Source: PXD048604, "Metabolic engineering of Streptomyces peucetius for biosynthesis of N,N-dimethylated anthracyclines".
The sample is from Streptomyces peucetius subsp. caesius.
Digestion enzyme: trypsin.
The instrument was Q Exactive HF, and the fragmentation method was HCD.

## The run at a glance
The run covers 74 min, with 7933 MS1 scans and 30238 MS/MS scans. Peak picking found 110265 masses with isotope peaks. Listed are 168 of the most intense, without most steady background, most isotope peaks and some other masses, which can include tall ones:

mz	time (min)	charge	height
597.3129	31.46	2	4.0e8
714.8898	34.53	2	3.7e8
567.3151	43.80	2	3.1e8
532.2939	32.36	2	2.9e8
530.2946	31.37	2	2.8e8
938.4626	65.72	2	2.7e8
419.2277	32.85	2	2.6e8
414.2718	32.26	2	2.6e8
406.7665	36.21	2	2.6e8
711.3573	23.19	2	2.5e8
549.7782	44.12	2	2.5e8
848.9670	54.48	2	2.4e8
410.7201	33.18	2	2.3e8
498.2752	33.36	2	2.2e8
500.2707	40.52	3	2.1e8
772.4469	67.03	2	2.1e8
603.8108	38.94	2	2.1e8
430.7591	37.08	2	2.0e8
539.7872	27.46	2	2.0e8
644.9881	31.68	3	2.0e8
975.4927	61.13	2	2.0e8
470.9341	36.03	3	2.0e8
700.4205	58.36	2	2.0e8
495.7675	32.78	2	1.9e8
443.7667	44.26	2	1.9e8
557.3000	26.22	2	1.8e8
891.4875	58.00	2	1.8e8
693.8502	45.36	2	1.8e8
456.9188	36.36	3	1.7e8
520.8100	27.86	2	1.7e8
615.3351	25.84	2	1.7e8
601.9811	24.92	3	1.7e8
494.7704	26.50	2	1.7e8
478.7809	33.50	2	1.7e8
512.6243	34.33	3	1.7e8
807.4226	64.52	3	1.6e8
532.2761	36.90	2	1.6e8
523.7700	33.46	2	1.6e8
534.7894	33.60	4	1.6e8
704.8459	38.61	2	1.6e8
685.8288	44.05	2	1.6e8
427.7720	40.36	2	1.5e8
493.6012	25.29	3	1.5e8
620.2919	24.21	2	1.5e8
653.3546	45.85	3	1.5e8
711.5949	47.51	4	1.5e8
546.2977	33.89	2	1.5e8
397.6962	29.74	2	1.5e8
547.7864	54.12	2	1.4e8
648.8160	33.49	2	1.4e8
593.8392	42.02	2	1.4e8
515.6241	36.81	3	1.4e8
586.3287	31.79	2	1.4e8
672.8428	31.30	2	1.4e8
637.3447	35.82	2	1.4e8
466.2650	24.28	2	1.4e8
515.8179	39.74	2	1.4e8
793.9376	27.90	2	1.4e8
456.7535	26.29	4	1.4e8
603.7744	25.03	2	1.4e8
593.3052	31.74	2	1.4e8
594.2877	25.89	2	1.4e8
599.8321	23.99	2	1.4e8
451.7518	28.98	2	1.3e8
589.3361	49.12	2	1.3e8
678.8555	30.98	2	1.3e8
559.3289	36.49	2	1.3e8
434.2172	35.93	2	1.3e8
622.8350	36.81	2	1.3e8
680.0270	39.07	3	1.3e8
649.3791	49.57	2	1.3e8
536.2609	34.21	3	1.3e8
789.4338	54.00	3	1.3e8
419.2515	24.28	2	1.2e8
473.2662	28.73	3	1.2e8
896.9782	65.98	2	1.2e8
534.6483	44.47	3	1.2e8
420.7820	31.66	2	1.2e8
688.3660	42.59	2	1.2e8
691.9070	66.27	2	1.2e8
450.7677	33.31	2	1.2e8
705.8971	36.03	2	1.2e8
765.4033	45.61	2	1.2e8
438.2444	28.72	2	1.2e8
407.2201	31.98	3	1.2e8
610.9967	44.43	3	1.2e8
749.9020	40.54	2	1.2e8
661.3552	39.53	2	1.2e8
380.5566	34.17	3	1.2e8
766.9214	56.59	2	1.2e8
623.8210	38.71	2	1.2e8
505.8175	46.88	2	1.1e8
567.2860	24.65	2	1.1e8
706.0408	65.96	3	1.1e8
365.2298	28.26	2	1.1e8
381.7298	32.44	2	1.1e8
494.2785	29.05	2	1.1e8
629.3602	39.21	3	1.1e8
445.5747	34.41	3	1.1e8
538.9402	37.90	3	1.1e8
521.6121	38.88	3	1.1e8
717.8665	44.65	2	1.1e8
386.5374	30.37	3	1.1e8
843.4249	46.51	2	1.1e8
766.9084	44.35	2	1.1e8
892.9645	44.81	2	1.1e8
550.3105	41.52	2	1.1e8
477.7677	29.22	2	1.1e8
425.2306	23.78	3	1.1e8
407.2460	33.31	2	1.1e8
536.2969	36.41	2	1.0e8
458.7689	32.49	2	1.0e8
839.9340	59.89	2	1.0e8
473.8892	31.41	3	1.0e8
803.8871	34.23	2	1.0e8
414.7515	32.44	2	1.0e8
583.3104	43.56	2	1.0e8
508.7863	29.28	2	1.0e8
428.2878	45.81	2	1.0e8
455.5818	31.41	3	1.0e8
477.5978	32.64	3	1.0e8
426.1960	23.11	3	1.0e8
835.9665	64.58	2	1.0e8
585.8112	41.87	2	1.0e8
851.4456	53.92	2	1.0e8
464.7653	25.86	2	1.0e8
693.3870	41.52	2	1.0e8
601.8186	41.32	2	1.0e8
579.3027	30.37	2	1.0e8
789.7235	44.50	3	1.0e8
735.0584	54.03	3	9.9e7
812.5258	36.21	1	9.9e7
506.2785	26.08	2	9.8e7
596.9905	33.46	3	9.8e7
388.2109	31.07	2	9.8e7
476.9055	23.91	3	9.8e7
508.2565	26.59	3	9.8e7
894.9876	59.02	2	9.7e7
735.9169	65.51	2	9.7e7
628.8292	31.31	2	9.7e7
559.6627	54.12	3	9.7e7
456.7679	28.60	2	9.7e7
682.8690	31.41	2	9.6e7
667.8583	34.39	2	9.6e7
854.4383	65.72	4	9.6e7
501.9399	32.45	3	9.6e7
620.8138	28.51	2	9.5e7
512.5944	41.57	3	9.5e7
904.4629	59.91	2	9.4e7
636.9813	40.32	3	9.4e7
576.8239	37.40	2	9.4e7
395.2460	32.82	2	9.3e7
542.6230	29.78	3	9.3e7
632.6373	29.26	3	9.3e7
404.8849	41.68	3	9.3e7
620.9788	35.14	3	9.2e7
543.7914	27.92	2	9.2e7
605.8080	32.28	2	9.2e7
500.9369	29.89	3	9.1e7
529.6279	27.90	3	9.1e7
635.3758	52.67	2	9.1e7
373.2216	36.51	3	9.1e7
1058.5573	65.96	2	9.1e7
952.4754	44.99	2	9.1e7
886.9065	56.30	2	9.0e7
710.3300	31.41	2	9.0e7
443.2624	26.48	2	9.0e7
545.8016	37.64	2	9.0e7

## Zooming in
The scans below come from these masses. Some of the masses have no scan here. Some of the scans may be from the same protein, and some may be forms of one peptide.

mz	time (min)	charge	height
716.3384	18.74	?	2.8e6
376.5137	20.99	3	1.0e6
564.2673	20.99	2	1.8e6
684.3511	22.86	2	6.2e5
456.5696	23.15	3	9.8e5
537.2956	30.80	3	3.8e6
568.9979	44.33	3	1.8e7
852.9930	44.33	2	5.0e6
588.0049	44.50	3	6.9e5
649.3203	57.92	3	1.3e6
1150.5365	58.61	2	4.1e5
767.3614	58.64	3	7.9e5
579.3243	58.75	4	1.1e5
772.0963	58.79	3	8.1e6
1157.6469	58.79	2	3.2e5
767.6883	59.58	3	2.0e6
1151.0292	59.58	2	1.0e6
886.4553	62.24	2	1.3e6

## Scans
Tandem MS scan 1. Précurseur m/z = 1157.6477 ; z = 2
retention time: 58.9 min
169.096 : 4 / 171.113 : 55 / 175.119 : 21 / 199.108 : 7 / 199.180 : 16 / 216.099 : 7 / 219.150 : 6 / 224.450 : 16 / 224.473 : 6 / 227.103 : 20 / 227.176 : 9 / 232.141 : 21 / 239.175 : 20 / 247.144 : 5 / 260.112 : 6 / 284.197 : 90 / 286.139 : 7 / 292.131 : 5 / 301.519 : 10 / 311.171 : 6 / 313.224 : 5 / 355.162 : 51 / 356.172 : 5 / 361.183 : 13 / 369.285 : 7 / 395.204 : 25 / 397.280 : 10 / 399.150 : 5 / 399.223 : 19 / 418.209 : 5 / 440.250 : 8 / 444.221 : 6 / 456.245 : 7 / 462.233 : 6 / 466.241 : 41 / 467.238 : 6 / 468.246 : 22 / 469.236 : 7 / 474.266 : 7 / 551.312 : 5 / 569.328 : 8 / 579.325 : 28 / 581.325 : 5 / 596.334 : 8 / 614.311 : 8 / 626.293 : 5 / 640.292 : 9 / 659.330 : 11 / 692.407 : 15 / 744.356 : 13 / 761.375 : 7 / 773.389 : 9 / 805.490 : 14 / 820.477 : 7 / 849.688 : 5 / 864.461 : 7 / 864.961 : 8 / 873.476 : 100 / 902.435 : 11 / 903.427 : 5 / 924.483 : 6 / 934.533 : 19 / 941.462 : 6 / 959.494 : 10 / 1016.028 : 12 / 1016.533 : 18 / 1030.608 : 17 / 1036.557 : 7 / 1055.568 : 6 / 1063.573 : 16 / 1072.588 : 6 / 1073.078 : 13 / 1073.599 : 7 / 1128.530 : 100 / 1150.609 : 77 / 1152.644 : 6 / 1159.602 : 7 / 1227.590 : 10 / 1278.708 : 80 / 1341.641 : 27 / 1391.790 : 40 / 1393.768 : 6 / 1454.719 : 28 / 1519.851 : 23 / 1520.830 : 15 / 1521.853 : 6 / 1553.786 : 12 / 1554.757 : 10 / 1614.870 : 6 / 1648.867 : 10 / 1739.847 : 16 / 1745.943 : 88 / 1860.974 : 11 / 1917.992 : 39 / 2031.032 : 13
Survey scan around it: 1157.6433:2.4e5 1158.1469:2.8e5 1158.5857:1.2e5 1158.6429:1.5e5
Possible peptides:
  AVIIGDPEQIKSEELLLAYGR (confidence 90%)
Source protein: Valine dehydrogenase (OGH68_17450, A0ABY6IAU2)
Peak labels: 175.119 [y1], 232.141 [y2], 395.204 [y3], 466.241 [y4], 579.325 [y5], 692.407 [y6], 805.490 [y7], 934.533 [y8], 1063.573 [y9], 1150.609 [y10], 1278.708 [y11], 1391.790 [y12], 1519.851 [y13], 1745.943 [y15], 873.476 [y15²⁺], 1860.974 [y16], 1917.992 [y17], 959.494 [y17²⁺], 1016.028 [y18²⁺], 1072.588 [y19²⁺], 171.113 [b2], 284.197 [b3], 397.280 [b4], 569.328 [b6], 1036.557 [b10], 864.461 [y15-H2O²⁺], 864.961 [y15-NH3²⁺], 551.312 [b6-H2O], 369.285 [a4], 199.108 [internal PE-CO], 199.180 [internal II-CO], 227.103 [internal PE], 227.176 [internal II], 286.139 [internal IGD], 292.131 [internal AYG], 355.162 [internal PEQ], 399.150 [internal GDPE], 399.223 [internal IIGD], 468.246 [internal PEQI], 1016.533 [y18²⁺+i]

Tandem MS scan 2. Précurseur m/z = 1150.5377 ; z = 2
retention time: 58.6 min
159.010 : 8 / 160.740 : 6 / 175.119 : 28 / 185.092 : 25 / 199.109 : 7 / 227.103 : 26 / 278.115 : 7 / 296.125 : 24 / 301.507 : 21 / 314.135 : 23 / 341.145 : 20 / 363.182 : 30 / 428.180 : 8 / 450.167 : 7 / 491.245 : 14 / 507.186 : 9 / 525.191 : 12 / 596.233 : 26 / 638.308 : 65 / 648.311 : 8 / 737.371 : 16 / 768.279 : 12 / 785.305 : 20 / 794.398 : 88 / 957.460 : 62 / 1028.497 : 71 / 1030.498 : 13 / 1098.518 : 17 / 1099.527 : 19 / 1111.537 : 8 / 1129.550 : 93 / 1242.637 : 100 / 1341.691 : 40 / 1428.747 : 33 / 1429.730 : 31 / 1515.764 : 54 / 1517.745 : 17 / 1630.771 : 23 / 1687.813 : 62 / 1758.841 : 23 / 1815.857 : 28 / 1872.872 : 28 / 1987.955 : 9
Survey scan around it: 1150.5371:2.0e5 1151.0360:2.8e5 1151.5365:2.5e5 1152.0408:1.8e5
Possible peptides:
  SPENGGAGDSSVLTAYGVFQGMR (confidence 99%)
Source protein: Valine dehydrogenase (OGH68_17450, A0ABY6IAU2)
Peak labels: 175.119 [y1], 363.182 [y3], 491.245 [y4], 638.308 [y5], 737.371 [y6], 794.398 [y7], 957.460 [y8], 1028.497 [y9], 1129.550 [y10], 1242.637 [y11], 1341.691 [y12], 1428.747 [y13], 1515.764 [y14], 1630.771 [y15], 1687.813 [y16], 1758.841 [y17], 1815.857 [y18], 1872.872 [y19], 185.092 [b2], 314.135 [b3], 428.180 [b4], 785.305 [b9], 1111.537 [y10-H2O], 1098.518 [y22-NH3²⁺], 296.125 [b3-H2O], 525.191 [b6-NH3], 596.233 [b7-NH3], 768.279 [b9-NH3], 199.109 [internal PE-CO], 227.103 [internal PE], 341.145 [internal PEN]

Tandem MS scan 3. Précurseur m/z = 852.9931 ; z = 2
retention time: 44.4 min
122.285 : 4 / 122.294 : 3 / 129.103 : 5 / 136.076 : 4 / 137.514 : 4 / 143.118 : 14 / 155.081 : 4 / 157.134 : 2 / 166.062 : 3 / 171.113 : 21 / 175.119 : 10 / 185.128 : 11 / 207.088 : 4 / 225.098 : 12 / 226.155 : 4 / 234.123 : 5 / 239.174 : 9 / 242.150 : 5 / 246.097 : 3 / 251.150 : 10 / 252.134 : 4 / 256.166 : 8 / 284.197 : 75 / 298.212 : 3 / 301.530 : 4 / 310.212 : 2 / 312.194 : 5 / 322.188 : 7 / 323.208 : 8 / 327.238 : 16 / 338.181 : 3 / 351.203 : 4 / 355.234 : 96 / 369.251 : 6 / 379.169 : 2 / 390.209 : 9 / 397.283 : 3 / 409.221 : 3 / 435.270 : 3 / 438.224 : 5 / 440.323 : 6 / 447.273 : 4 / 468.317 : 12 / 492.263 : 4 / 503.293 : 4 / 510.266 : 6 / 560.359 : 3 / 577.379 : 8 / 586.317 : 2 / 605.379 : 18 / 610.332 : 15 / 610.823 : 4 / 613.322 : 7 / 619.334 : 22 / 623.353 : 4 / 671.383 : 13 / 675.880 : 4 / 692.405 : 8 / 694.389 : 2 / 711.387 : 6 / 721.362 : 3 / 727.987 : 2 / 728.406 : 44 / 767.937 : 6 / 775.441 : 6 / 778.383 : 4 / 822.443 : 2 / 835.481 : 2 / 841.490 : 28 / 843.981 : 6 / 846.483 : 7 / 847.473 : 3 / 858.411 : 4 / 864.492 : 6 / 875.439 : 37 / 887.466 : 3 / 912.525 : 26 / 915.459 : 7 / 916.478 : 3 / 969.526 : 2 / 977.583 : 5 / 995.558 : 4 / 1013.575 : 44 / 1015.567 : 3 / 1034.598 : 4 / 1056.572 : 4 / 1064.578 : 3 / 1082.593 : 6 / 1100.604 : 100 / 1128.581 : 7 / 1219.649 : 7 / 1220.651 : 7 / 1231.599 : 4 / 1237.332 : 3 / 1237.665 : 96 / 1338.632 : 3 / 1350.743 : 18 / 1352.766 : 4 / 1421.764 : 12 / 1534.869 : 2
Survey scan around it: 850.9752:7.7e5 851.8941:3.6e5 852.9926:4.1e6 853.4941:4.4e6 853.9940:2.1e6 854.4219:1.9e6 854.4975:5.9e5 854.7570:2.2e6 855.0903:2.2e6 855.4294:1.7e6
Possible peptides:
  AVIAIHSTALGPALGGTR (confidence 99%)
Source protein: Valine dehydrogenase (OGH68_17450, A0ABY6IAU2)
Peak labels: 175.119 [y1], 390.209 [y4], 503.293 [y5], 671.383 [y7], 728.406 [y8], 841.490 [y9], 912.525 [y10], 1013.575 [y11], 1100.604 [y12], 1237.665 [y13], 619.334 [y13²⁺], 1350.743 [y14], 675.880 [y14²⁺], 1534.869 [y16], 767.937 [y16²⁺], 171.113 [b2], 284.197 [b3], 355.234 [b4], 468.317 [b5], 605.379 [b6], 692.405 [b7], 864.492 [b9], 977.583 [b10], 1034.598 [b11], 995.558 [y11-H2O], 1082.593 [y12-H2O], 1219.649 [y13-H2O], 610.332 [y13-H2O²⁺], 610.823 [y13-NH3²⁺], 775.441 [b8-H2O], 846.483 [b9-H2O], 143.118 [a2], 327.238 [a4], 440.323 [a5], 577.379 [a6], 843.981 [precursor-H2O²⁺], 155.081 [internal GP], 157.134 [internal IA-CO], 185.128 [internal IA], 207.088 [internal HS-H2O], 225.098 [internal HS], 242.150 [internal ALG], 251.150 [internal IH], 298.212 [internal IAI], 322.188 [internal AIH], 338.181 [internal IHS], 397.283 [internal VIAI], 409.221 [internal AIHS], 435.270 [internal IAIH], 1220.651 [y13-H2O+i]

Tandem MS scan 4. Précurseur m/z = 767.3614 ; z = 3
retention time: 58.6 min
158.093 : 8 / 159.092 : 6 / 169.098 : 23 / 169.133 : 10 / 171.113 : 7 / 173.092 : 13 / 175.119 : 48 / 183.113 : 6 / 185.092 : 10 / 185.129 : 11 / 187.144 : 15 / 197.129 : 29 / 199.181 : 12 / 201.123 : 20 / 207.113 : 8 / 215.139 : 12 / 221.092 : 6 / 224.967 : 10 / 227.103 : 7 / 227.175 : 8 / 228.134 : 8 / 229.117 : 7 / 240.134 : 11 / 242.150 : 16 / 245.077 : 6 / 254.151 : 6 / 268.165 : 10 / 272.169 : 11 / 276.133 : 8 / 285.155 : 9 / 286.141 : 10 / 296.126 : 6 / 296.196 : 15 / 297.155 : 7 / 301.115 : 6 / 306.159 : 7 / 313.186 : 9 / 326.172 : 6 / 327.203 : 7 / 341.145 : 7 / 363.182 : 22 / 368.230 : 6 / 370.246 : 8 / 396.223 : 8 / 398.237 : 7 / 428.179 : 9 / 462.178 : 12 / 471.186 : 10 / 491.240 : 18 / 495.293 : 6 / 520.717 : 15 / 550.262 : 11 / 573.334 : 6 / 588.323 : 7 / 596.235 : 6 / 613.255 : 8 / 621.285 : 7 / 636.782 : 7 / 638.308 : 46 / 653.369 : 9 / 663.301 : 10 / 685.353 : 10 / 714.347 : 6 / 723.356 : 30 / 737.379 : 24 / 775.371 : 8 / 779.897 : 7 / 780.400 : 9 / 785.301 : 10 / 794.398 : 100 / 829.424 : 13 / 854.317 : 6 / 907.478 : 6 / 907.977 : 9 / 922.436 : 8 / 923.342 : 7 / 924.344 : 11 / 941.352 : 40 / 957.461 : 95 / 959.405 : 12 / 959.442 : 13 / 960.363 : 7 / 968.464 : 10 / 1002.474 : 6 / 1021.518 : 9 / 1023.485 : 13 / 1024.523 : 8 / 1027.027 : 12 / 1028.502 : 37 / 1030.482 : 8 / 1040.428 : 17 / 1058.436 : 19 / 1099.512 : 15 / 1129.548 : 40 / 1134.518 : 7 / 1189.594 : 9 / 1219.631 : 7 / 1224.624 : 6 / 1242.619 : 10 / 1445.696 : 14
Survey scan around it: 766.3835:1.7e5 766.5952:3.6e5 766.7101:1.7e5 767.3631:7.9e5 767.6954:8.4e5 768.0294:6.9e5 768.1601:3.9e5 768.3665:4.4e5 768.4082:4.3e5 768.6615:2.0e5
The same neutral mass as scan 2, in a different charge state and at about the same time. Shared peaks include scan 2's y4, y5, y6, y7, y8, y9, y10 and y11.
Possible peptides:
  SPENGGAGDSSVLTAYGVFQGMR (confidence 99%)
Source protein: Valine dehydrogenase (OGH68_17450, A0ABY6IAU2)
Peak labels: 175.119 [y1], 306.159 [y2], 363.182 [y3], 491.240 [y4], 638.308 [y5], 737.379 [y6], 794.398 [y7], 957.461 [y8], 1028.502 [y9], 1129.548 [y10], 1242.619 [y11], 185.092 [b2], 428.179 [b4], 613.255 [b7], 785.301 [b9], 1058.436 [b12], 158.093 [y1-NH3], 621.285 [y5-NH3], 1224.624 [y11-H2O], 296.126 [b3-H2O], 596.235 [b7-NH3], 854.317 [b10-H2O], 941.352 [b11-H2O], 1040.428 [b12-H2O], 286.141 [a3], 173.092 [internal TA], 187.144 [internal LT-CO], 197.129 [internal LT-H2O], 215.139 [internal LT], 221.092 [internal YG], 227.103 [internal PE], 276.133 [internal FQ], 301.115 [internal ENG], 341.145 [internal PEN]

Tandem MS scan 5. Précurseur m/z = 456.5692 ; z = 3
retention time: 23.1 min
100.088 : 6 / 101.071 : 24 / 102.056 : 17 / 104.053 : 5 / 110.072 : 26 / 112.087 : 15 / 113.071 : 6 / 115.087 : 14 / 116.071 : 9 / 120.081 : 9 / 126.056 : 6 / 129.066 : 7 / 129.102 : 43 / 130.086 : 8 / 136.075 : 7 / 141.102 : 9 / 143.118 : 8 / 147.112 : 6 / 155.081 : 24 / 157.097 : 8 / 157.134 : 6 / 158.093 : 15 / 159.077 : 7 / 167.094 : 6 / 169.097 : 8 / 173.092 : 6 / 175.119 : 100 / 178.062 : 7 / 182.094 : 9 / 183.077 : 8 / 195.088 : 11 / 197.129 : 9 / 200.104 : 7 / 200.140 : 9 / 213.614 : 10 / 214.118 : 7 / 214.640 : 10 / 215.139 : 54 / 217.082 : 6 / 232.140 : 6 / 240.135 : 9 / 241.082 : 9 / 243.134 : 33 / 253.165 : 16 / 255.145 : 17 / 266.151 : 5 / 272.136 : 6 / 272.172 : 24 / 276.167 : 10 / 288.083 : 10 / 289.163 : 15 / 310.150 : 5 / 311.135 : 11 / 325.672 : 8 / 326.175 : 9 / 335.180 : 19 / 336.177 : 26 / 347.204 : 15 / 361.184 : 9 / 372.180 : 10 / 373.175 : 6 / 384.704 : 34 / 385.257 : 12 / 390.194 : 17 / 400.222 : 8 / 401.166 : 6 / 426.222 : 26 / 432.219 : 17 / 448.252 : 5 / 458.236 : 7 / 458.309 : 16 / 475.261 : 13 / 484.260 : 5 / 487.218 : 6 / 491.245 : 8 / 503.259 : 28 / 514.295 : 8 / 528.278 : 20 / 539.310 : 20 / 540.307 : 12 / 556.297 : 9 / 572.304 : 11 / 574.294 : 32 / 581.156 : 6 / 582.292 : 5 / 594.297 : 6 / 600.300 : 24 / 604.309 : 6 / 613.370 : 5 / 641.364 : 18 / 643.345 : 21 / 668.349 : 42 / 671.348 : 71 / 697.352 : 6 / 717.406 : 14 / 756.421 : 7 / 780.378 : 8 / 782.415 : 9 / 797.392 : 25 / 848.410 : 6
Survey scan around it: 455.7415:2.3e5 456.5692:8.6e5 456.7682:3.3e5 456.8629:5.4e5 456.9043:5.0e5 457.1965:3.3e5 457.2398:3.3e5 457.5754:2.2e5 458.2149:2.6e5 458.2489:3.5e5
Possible peptides:
  AKDDGIPPAAAADR (confidence 99%)
Source protein: Valine dehydrogenase (OGH68_17450, A0ABY6IAU2)
Peak labels: 175.119 [y1], 361.184 [y3], 432.219 [y4], 503.259 [y5], 574.294 [y6], 671.348 [y7], 336.177 [y7²⁺], 384.704 [y8²⁺], 390.194 [y12³⁺], 200.140 [b2], 487.218 [b5], 600.300 [b6], 697.352 [b7], 158.093 [y1-NH3], 272.136 [y2-H2O], 582.292 [b6-H2O], 848.410 [b9-NH3], 572.304 [a6], 214.118 [internal AAA], 240.135 [internal PAA], 266.151 [internal PPA], 288.083 [internal DDG], 401.166 [internal DDGI], 112.087 [imm. R-NH3]
Likely interfering peptide: IREELPR, charge 2, m/z 456.77; its peaks: 272.172 [y2], 385.257 [y3], 514.295 [y4], 528.278 [b4], 641.364 [b5], 643.345 [y5]

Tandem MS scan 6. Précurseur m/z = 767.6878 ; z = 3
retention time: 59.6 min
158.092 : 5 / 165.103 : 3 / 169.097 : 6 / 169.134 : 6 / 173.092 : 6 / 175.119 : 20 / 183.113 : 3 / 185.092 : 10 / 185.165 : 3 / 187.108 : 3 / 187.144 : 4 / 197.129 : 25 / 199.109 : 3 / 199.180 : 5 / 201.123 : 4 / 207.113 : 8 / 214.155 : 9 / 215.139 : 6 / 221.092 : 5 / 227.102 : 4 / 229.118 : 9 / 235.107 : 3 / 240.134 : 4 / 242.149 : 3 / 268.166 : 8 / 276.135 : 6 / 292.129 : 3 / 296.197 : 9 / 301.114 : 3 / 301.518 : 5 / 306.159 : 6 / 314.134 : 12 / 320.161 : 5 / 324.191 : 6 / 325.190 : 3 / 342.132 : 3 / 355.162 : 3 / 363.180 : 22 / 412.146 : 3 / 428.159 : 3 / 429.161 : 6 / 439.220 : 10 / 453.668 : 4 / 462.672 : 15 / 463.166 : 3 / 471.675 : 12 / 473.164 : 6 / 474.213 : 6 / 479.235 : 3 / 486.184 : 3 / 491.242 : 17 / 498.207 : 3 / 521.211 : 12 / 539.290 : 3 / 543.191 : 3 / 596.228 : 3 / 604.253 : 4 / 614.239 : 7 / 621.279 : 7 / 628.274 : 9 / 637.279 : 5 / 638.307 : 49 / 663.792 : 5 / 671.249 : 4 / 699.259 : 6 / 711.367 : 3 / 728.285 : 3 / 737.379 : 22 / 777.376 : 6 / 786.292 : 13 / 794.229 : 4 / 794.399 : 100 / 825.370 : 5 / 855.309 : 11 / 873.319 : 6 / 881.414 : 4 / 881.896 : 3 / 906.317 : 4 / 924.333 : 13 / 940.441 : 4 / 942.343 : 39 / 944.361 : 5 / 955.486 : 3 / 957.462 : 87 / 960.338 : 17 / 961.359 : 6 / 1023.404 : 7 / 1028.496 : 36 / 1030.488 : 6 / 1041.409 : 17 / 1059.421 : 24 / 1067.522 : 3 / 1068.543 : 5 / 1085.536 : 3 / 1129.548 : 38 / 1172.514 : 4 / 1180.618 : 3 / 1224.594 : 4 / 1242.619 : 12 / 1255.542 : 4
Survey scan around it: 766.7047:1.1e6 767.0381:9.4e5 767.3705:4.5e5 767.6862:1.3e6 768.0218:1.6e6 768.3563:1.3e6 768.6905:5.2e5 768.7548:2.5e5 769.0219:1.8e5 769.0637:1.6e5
Compared with scan 4, the neutral mass is about 0.98 Da heavier. The peaks in common include that scan's y4, y5, y6, y7, y8, y9, y10 and y11. Shifted by that mass: that scan's b4 to 429.161, b7 to 614.239, b9 to 786.292, b12 to 1059.421.
Possible peptides:
  SPEN(+0.98)GGAGDSSVLTAYGVFQGMR (confidence 98%)
Source protein: Valine dehydrogenase (OGH68_17450, A0ABY6IAU2)
Peak labels: 175.119 [y1], 306.159 [y2], 363.180 [y3], 491.242 [y4], 638.307 [y5], 737.379 [y6], 794.399 [y7], 957.462 [y8], 479.235 [y8²⁺], 1028.496 [y9], 1129.548 [y10], 1242.619 [y11], 185.092 [b2], 314.134 [b3], 429.161 [b4], 486.184 [b5], 614.239 [b7], 786.292 [b9], 873.319 [b10], 1059.421 [b12], 1172.514 [b13], 158.092 [y1-NH3], 474.213 [y4-NH3], 621.279 [y5-NH3], 777.376 [y7-NH3], 940.441 [y8-NH3], 596.228 [b7-H2O], 855.309 [b10-H2O], 942.343 [b11-H2O], 1041.409 [b12-H2O], 1255.542 [b14-H2O], 169.097 [internal SV-H2O], 173.092 [internal TA], 187.108 [internal SV], 187.144 [internal LT-CO], 197.129 [internal LT-H2O], 199.109 [internal PE-CO], 207.113 [internal AY-CO], 215.139 [internal LT], 221.092 [internal YG], 227.102 [internal PE], 235.107 [internal AY], 276.135 [internal FQ], 292.129 [internal AYG], 301.114 [internal N(+0.98)GGA], 320.161 [internal YGV], 342.132 [internal PEN(+0.98)]

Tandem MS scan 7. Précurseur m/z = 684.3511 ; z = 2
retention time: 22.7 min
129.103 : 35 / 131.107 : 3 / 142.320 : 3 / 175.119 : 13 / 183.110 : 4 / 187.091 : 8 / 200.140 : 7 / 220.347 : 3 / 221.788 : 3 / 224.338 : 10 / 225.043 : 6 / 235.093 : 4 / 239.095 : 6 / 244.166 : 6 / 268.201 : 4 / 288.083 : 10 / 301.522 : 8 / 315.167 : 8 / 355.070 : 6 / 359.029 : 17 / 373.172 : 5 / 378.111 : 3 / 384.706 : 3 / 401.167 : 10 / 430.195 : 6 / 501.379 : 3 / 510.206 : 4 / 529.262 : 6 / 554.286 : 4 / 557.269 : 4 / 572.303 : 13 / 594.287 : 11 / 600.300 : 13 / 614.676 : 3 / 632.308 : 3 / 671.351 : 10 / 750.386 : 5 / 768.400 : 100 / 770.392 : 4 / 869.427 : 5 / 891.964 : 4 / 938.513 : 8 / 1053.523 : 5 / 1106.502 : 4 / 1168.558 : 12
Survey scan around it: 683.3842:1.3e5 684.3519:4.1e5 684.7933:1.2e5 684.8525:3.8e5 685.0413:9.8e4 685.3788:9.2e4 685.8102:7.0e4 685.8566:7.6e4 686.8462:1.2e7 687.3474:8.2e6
The same neutral mass as scan 5, in a different charge state and at about the same time. Recurring here: that scan's b2, b6, y1, y7 and y8²⁺.
Possible peptides:
  AKDDGIPPAAAADR (confidence 90%)
Source protein: Valine dehydrogenase (OGH68_17450, A0ABY6IAU2)
Peak labels: 175.119 [y1], 671.351 [y7], 768.400 [y8], 384.706 [y8²⁺], 938.513 [y10], 1053.523 [y11], 1168.558 [y12], 200.140 [b2], 315.167 [b3], 430.195 [b4], 600.300 [b6], 557.269 [y6-NH3], 750.386 [y8-H2O], 183.110 [b2-NH3], 572.303 [a6], 288.083 [internal DDG], 401.167 [internal DDGI]

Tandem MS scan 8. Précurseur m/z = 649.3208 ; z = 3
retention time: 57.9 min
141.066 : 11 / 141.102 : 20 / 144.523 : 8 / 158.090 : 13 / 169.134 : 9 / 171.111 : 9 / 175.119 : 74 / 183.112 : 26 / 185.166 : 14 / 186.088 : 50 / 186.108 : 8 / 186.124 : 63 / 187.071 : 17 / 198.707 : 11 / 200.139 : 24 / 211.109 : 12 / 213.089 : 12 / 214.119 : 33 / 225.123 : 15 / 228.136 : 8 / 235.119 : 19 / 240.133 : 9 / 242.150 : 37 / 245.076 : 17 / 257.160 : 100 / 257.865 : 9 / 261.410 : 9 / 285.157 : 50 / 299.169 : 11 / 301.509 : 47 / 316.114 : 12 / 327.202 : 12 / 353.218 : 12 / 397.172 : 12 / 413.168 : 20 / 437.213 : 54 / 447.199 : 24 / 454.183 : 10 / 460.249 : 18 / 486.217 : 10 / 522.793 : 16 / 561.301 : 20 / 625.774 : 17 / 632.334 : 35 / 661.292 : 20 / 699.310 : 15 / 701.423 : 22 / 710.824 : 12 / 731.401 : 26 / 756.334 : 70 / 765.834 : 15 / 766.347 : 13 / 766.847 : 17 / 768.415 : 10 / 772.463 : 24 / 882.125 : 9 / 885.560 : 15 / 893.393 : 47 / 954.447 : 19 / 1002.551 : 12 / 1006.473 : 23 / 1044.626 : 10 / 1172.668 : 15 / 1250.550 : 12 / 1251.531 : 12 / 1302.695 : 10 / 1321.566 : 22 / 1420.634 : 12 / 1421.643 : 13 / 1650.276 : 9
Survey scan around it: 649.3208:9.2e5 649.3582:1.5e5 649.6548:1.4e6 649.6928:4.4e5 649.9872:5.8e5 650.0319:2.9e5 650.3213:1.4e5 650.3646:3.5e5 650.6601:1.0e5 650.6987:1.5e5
Possible peptides:
  AGGVIQVADELHGFDFDR (confidence 99%)
Source protein: Valine dehydrogenase (OGH68_17450, A0ABY6IAU2)
Peak labels: 175.119 [y1], 437.213 [y3], 699.310 [y5], 756.334 [y6], 893.393 [y7], 447.199 [y7²⁺], 1006.473 [y8], 1250.550 [y10], 625.774 [y10²⁺], 1321.566 [y11], 661.292 [y11²⁺], 1420.634 [y12], 710.824 [y12²⁺], 186.088 [b3], 285.157 [b4], 766.347 [y13-NH3²⁺], 158.090 [a3], 257.160 [a4], 214.119 [internal GGV], 299.169 [internal QVA], 316.114 [internal ADE], 327.202 [internal GGVI], 766.847 [y13-NH3²⁺+i], 1421.643 [y12+i]

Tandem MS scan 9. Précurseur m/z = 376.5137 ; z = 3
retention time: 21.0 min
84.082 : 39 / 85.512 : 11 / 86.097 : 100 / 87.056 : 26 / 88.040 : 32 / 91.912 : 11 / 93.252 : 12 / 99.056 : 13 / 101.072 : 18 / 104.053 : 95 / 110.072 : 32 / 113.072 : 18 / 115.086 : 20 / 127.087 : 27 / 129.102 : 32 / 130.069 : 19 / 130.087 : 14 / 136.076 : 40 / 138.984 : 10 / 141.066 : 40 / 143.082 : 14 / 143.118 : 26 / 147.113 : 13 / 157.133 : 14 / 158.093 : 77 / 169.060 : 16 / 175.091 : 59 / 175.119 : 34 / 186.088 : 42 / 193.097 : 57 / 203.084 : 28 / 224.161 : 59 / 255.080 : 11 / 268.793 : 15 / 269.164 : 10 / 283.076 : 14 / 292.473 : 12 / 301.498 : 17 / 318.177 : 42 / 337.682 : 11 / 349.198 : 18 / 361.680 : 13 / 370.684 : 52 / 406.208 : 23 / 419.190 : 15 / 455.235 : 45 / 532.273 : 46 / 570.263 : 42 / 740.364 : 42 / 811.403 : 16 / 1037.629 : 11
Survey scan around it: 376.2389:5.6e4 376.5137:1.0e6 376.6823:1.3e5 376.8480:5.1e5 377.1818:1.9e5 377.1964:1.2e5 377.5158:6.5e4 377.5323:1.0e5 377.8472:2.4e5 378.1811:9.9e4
Possible peptides:
  NAMAGLDHGGGK (confidence 99%)
Source protein: Valine dehydrogenase (OGH68_17450, A0ABY6IAU2)
Peak labels: 147.113 [y1], 318.177 [y4], 455.235 [y5], 570.263 [y6], 740.364 [y8], 370.684 [y8²⁺], 811.403 [y9], 406.208 [y9²⁺], 186.088 [b2], 129.102 [y1-H2O], 130.087 [y1-NH3], 361.680 [y8-H2O²⁺], 169.060 [b2-NH3], 87.056 [a1], 158.093 [a2], 175.091 [internal AM-CO], 203.084 [internal AM], 84.082 [imm. K-NH3], 86.097 [imm. L/I], 88.040 [imm. D], 104.053 [imm. M], 110.072 [imm. H]

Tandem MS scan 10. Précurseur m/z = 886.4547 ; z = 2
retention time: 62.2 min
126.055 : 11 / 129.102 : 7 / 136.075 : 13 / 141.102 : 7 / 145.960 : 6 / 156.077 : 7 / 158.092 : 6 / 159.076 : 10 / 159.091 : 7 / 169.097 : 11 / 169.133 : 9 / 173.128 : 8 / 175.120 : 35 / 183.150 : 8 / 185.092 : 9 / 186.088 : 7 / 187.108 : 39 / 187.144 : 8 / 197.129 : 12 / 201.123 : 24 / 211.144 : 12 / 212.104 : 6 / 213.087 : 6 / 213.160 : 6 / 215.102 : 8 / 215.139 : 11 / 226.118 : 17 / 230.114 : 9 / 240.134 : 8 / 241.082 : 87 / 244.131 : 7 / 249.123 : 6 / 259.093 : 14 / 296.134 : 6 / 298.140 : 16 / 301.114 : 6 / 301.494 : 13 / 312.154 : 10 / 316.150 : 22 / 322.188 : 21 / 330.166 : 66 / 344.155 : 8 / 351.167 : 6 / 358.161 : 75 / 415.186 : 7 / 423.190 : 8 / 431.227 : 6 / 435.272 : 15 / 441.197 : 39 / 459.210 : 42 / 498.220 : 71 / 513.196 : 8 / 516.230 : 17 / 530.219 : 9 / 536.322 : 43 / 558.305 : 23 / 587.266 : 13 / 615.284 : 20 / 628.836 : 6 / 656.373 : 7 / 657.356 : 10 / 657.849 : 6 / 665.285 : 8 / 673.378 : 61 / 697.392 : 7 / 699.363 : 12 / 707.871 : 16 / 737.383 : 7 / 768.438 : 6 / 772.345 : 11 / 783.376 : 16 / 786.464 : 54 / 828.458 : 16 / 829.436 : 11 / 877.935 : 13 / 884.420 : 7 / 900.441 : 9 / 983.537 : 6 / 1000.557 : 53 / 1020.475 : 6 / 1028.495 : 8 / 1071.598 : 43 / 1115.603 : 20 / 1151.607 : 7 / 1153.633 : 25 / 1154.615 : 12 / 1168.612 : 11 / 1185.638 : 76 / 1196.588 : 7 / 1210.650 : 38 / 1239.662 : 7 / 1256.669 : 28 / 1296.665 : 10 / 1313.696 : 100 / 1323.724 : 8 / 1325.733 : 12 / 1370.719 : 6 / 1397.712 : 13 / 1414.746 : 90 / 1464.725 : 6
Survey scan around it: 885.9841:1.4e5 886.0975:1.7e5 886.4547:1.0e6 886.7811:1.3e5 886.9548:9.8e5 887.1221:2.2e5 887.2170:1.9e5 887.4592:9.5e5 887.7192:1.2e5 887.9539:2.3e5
Possible peptides:
  (+42.01)-TDVTGANADVLHTLFR (confidence 99%)
Source protein: Valine dehydrogenase (OGH68_17450, A0ABY6IAU2)
Peak labels: 175.120 [y1], 322.188 [y2], 435.272 [y3], 536.322 [y4], 673.378 [y5], 786.464 [y6], 1000.557 [y8], 1071.598 [y9], 1185.638 [y10], 1256.669 [y11], 628.836 [y11²⁺], 1313.696 [y12], 657.356 [y12²⁺], 1414.746 [y13], 707.871 [y13²⁺], 259.093 [b2], 358.161 [b3], 459.210 [b4], 516.230 [b5], 587.266 [b6], 772.345 [b8], 158.092 [y1-NH3], 983.537 [y8-NH3], 1168.612 [y10-NH3], 1239.662 [y11-NH3], 1296.665 [y12-NH3], 1397.712 [y13-NH3], 699.363 [y13-NH3²⁺], 241.082 [b2-H2O], 441.197 [b4-H2O], 498.220 [b5-H2O], 330.166 [a3], 877.935 [precursor-NH3²⁺], 159.076 [internal TG], 173.128 [internal VT-CO], 186.088 [internal AN], 187.108 [internal DV-CO], 187.144 [internal TL-CO], 197.129 [internal TL-H2O], 201.123 [internal VT], 212.104 [internal TGA-H2O], 213.160 [internal VL], 215.102 [internal DV], 215.139 [internal TL], 230.114 [internal TGA], 298.140 [internal DVT-H2O], 301.114 [internal NAD], 316.150 [internal DVT], 344.155 [internal TGAN]

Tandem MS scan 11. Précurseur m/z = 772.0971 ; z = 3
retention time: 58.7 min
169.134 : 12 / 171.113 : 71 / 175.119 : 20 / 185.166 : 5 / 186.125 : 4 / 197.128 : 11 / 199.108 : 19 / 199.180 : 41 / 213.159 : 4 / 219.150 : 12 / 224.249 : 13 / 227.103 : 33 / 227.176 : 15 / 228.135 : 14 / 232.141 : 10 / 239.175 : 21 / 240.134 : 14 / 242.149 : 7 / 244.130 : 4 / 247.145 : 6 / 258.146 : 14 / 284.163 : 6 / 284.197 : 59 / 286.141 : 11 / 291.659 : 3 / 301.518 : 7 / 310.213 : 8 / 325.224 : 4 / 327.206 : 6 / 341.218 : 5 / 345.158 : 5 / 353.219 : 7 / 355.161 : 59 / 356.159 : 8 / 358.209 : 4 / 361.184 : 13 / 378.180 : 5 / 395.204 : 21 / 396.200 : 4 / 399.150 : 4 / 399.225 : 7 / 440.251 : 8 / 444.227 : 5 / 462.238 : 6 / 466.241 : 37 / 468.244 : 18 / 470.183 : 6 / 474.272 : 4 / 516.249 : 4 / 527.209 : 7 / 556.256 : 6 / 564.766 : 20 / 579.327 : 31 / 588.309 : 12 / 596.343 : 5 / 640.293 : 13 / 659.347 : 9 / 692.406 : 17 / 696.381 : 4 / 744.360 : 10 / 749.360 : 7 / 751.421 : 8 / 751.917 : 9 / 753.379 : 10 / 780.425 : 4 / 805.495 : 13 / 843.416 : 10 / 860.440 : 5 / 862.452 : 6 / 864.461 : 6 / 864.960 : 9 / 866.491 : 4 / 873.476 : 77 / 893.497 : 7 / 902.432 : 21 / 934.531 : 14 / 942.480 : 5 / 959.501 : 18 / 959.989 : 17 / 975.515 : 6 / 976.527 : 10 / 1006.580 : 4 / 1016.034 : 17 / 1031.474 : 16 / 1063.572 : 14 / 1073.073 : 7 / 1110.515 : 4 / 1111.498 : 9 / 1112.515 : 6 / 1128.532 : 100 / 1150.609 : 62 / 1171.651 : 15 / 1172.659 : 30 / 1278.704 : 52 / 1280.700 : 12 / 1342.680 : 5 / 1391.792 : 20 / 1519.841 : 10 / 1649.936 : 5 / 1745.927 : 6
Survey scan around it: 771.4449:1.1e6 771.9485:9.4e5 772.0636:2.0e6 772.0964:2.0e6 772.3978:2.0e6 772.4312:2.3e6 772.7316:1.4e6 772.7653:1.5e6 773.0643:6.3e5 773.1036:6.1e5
Same neutral mass as scan 1, at another charge and at about the same time. Shared peaks include scan 1's y10, y11, y12, y13, y15, y15²⁺, y17²⁺ and y18²⁺.
Possible peptides:
  AVIIGDPEQIKSEELLLAYGR (confidence 99%)
Source protein: Valine dehydrogenase (OGH68_17450, A0ABY6IAU2)
Peak labels: 175.119 [y1], 232.141 [y2], 395.204 [y3], 466.241 [y4], 579.327 [y5], 692.406 [y6], 805.495 [y7], 934.531 [y8], 1063.572 [y9], 1150.609 [y10], 1278.704 [y11], 1391.792 [y12], 1519.841 [y13], 1745.927 [y15], 873.476 [y15²⁺], 959.501 [y17²⁺], 1016.034 [y18²⁺], 171.113 [b2], 284.197 [b3], 378.180 [y3-NH3], 751.421 [y13-H2O²⁺], 751.917 [y13-NH3²⁺], 864.461 [y15-H2O²⁺], 864.960 [y15-NH3²⁺], 185.166 [internal VI-CO], 199.108 [internal PE-CO], 199.180 [internal II-CO], 213.159 [internal VI], 227.103 [internal PE], 227.176 [internal II], 242.149 [internal QI], 286.141 [internal IGD], 355.161 [internal PEQ], 399.150 [internal GDPE], 399.225 [internal IIGD], 468.244 [internal PEQI], 596.343 [internal PEQIK]

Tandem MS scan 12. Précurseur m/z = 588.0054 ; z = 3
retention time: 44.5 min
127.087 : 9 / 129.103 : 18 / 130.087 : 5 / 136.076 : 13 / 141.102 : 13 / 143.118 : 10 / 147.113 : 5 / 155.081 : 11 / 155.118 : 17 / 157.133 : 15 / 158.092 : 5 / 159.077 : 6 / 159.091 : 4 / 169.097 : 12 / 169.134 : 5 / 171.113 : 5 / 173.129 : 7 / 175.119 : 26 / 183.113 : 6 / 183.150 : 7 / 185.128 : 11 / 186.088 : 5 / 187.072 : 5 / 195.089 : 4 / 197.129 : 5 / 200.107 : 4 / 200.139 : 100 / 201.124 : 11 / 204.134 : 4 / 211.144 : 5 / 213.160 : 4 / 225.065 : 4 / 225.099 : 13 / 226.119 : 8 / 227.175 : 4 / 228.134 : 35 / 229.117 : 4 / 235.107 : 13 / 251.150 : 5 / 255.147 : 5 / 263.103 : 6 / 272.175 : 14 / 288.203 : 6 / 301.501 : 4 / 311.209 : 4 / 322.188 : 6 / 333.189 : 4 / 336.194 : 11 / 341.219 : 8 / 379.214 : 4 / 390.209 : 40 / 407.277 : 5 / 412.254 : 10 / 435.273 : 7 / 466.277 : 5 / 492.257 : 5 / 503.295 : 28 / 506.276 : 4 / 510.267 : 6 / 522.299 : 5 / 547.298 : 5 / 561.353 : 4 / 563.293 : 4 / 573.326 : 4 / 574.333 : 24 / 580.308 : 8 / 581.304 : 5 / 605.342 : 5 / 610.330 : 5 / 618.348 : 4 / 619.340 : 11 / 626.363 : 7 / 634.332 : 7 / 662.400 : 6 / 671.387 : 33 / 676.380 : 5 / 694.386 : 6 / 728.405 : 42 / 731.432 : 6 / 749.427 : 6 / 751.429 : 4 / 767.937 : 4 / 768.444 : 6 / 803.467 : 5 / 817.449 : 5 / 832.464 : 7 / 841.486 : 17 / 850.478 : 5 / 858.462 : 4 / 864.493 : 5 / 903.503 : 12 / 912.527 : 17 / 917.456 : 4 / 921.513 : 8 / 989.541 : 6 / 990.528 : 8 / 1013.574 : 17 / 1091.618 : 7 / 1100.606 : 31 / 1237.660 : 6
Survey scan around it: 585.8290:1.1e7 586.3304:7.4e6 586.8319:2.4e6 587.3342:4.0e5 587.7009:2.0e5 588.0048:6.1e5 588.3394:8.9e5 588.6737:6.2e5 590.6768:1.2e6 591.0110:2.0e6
Compared with scan 3, the neutral mass is about 57.02 Da heavier. Shared peaks include that scan's y8, y9, y10, y11, y12, y13, y13²⁺ and y16²⁺. Moved by the same mass: scan 3's b2 to 228.134, b3 to 341.219, b4 to 412.254, b6 to 662.400, b7 to 749.427.
Possible peptides:
  (+57.02)-AVIAIHSTALGPALGGTR (confidence 65%)
  other (confidence 35%)
Source protein: Valine dehydrogenase (OGH68_17450, A0ABY6IAU2), if the peptide is right
Peak labels: 175.119 [y1], 333.189 [y3], 390.209 [y4], 503.295 [y5], 574.333 [y6], 671.387 [y7], 336.194 [y7²⁺], 728.405 [y8], 841.486 [y9], 912.527 [y10], 1013.574 [y11], 1100.606 [y12], 1237.660 [y13], 619.340 [y13²⁺], 767.937 [y16²⁺], 228.134 [b2], 341.219 [b3], 412.254 [b4], 662.400 [b6], 749.427 [b7], 850.478 [b8], 921.513 [b9], 1091.618 [b11], 158.092 [y1-NH3], 610.330 [y13-H2O²⁺], 832.464 [b8-H2O], 903.503 [b9-H2O], 200.139 [a2], 127.087 [internal GP-CO], 141.102 [internal PA-CO], 143.118 [internal LG-CO], 155.081 [internal GP], 157.133 [internal IA-CO], 159.077 [internal GT], 169.097 [internal PA], 171.113 [internal LG], 185.128 [internal IA], 213.160 [internal VI], 225.099 [internal HS], 226.119 [internal GPA], 251.150 [internal IH], 322.188 [internal AIH], 435.273 [internal IAIH], 768.444 [y16²⁺+i]

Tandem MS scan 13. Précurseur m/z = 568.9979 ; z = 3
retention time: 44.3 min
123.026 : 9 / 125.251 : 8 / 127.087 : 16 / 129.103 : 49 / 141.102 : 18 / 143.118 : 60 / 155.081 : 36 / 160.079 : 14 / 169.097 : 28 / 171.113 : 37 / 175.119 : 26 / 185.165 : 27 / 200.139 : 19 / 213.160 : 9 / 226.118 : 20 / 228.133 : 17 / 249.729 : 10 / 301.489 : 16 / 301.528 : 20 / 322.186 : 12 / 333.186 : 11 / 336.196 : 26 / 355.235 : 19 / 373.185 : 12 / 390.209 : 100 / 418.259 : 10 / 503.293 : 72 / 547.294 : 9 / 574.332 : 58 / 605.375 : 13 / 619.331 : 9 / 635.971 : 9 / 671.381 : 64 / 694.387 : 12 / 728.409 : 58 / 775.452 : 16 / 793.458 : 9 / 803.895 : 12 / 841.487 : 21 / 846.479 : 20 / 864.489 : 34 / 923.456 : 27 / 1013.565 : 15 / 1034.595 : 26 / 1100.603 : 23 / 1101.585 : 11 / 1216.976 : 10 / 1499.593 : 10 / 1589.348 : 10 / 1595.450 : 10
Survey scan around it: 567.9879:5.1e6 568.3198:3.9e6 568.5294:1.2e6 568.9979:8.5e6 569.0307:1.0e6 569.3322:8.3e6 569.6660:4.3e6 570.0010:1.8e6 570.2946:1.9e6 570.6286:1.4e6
The same neutral mass as scan 3, in a different charge state and at about the same time. Shared peaks include scan 3's y4, y5, y7, y8, y9, y11, y12 and y13²⁺.
Possible peptides:
  AVIAIHSTALGPALGGTR (confidence 99%)
Source protein: Valine dehydrogenase (OGH68_17450, A0ABY6IAU2)
Peak labels: 175.119 [y1], 333.186 [y3], 390.209 [y4], 503.293 [y5], 574.332 [y6], 671.381 [y7], 336.196 [y7²⁺], 728.409 [y8], 841.487 [y9], 1013.565 [y11], 1100.603 [y12], 619.331 [y13²⁺], 171.113 [b2], 355.235 [b4], 605.375 [b6], 793.458 [b8], 864.489 [b9], 1034.595 [b11], 373.185 [y4-NH3], 775.452 [b8-H2O], 846.479 [b9-H2O], 143.118 [a2], 127.087 [internal GP-CO], 141.102 [internal PA-CO], 155.081 [internal GP], 169.097 [internal PA], 185.165 [internal VI-CO], 213.160 [internal VI], 226.118 [internal GPA], 228.133 [internal LGG], 322.186 [internal AIH]

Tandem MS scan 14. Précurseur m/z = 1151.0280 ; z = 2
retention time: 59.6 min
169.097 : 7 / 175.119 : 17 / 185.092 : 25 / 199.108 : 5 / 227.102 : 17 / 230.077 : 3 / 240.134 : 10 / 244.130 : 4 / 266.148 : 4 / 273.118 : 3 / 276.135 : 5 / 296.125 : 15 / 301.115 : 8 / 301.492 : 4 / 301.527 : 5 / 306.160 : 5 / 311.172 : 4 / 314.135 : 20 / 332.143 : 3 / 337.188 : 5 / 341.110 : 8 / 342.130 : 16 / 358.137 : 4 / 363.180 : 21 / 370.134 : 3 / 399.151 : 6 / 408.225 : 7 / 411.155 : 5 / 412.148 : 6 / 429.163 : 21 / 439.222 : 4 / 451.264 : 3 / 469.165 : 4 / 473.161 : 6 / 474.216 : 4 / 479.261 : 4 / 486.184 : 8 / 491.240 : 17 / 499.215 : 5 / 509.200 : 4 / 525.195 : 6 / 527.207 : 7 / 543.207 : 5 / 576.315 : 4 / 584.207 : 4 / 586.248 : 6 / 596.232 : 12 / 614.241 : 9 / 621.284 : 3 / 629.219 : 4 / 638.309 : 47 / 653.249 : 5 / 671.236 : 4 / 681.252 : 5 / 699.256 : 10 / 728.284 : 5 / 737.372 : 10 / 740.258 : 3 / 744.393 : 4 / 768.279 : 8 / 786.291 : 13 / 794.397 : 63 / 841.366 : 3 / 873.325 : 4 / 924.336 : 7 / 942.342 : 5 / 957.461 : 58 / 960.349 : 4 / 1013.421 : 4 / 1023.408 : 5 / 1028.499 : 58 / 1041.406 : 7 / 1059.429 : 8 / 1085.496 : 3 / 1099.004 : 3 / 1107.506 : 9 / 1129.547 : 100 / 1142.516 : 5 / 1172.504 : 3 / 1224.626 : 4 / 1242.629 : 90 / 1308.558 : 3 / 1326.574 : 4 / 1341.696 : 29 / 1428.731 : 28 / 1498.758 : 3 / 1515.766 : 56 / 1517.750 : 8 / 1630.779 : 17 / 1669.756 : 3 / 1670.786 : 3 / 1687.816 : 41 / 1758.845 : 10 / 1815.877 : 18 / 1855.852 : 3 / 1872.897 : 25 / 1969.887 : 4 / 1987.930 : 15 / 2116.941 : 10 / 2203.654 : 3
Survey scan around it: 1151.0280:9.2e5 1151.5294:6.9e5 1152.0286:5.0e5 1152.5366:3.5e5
Same neutral mass as scan 6, in a different charge state and at about the same time. Recurring here: scan 6's y4, y5, y6, y7, y8, y9, y10 and y11.
Possible peptides:
  SPEN(+0.98)GGAGDSSVLTAYGVFQGMR (confidence 99%)
Source protein: Valine dehydrogenase (OGH68_17450, A0ABY6IAU2)
Peak labels: 175.119 [y1], 306.160 [y2], 363.180 [y3], 491.240 [y4], 638.309 [y5], 737.372 [y6], 794.397 [y7], 957.461 [y8], 1028.499 [y9], 1129.547 [y10], 1242.629 [y11], 1341.696 [y12], 1428.731 [y13], 1515.766 [y14], 1630.779 [y15], 1687.816 [y16], 1758.845 [y17], 1815.877 [y18], 1872.897 [y19], 1987.930 [y20], 2116.941 [y21], 1107.506 [y22²⁺], 185.092 [b2], 314.135 [b3], 429.163 [b4], 486.184 [b5], 543.207 [b6], 614.241 [b7], 786.291 [b9], 873.325 [b10], 960.349 [b11], 1059.429 [b12], 1172.504 [b13], 474.216 [y4-NH3], 621.284 [y5-NH3], 1224.626 [y11-H2O], 1670.786 [y16-NH3], 1855.852 [y19-NH3], 1969.887 [y20-H2O], 1099.004 [y22-NH3²⁺], 296.125 [b3-H2O], 411.155 [b4-H2O], 525.195 [b6-H2O], 596.232 [b7-H2O], 653.249 [b8-H2O], 768.279 [b9-H2O], 942.342 [b11-H2O], 1041.406 [b12-H2O], 1326.574 [b15-H2O], 586.248 [a7], 1142.516 [precursor-NH3²⁺], 199.108 [internal PE-CO], 227.102 [internal PE], 230.077 [internal N(+0.98)GG], 276.135 [internal FQ], 301.115 [internal N(+0.98)GGA], 342.130 [internal PEN(+0.98)], 399.151 [internal PEN(+0.98)G], 527.207 [internal PEN(+0.98)GGA]

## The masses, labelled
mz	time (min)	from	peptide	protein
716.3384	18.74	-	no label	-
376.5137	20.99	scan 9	NAMAGLDHGGGK	Valine dehydrogenase (A0ABY6IAU2)
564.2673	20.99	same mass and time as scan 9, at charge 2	NAMAGLDHGGGK	Valine dehydrogenase (A0ABY6IAU2)
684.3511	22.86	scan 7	AKDDGIPPAAAADR	Valine dehydrogenase (A0ABY6IAU2)
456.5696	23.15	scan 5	AKDDGIPPAAAADR	Valine dehydrogenase (A0ABY6IAU2)
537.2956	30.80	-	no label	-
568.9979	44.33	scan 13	AVIAIHSTALGPALGGTR	Valine dehydrogenase (A0ABY6IAU2)
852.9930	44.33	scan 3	AVIAIHSTALGPALGGTR	Valine dehydrogenase (A0ABY6IAU2)
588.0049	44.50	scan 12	(+57.02)-AVIAIHSTALGPALGGTR (uncertain)	Valine dehydrogenase (A0ABY6IAU2), if the peptide is right
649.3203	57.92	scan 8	AGGVIQVADELHGFDFDR	Valine dehydrogenase (A0ABY6IAU2)
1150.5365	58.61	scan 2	SPENGGAGDSSVLTAYGVFQGMR	Valine dehydrogenase (A0ABY6IAU2)
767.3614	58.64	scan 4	SPENGGAGDSSVLTAYGVFQGMR	Valine dehydrogenase (A0ABY6IAU2)
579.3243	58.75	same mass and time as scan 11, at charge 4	AVIIGDPEQIKSEELLLAYGR	Valine dehydrogenase (A0ABY6IAU2)
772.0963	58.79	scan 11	AVIIGDPEQIKSEELLLAYGR	Valine dehydrogenase (A0ABY6IAU2)
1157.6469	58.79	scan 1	AVIIGDPEQIKSEELLLAYGR	Valine dehydrogenase (A0ABY6IAU2)
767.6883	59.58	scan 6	SPEN(+0.98)GGAGDSSVLTAYGVFQGMR	Valine dehydrogenase (A0ABY6IAU2)
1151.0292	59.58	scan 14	SPEN(+0.98)GGAGDSSVLTAYGVFQGMR	Valine dehydrogenase (A0ABY6IAU2)
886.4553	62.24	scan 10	(+42.01)-TDVTGANADVLHTLFR	Valine dehydrogenase (A0ABY6IAU2)

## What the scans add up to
- Scans 1, 2, 3, 4, 5, 6, 7, 8, 9, 10, 11, 13 and 14: 7 peptides of Valine dehydrogenase (OGH68_17450, A0ABY6IAU2). These scans cover residues 2-17, 38-55, 80-112, 148-170, 302-319 and 338-351 of its 363 residues. Scan 12 may belong here too.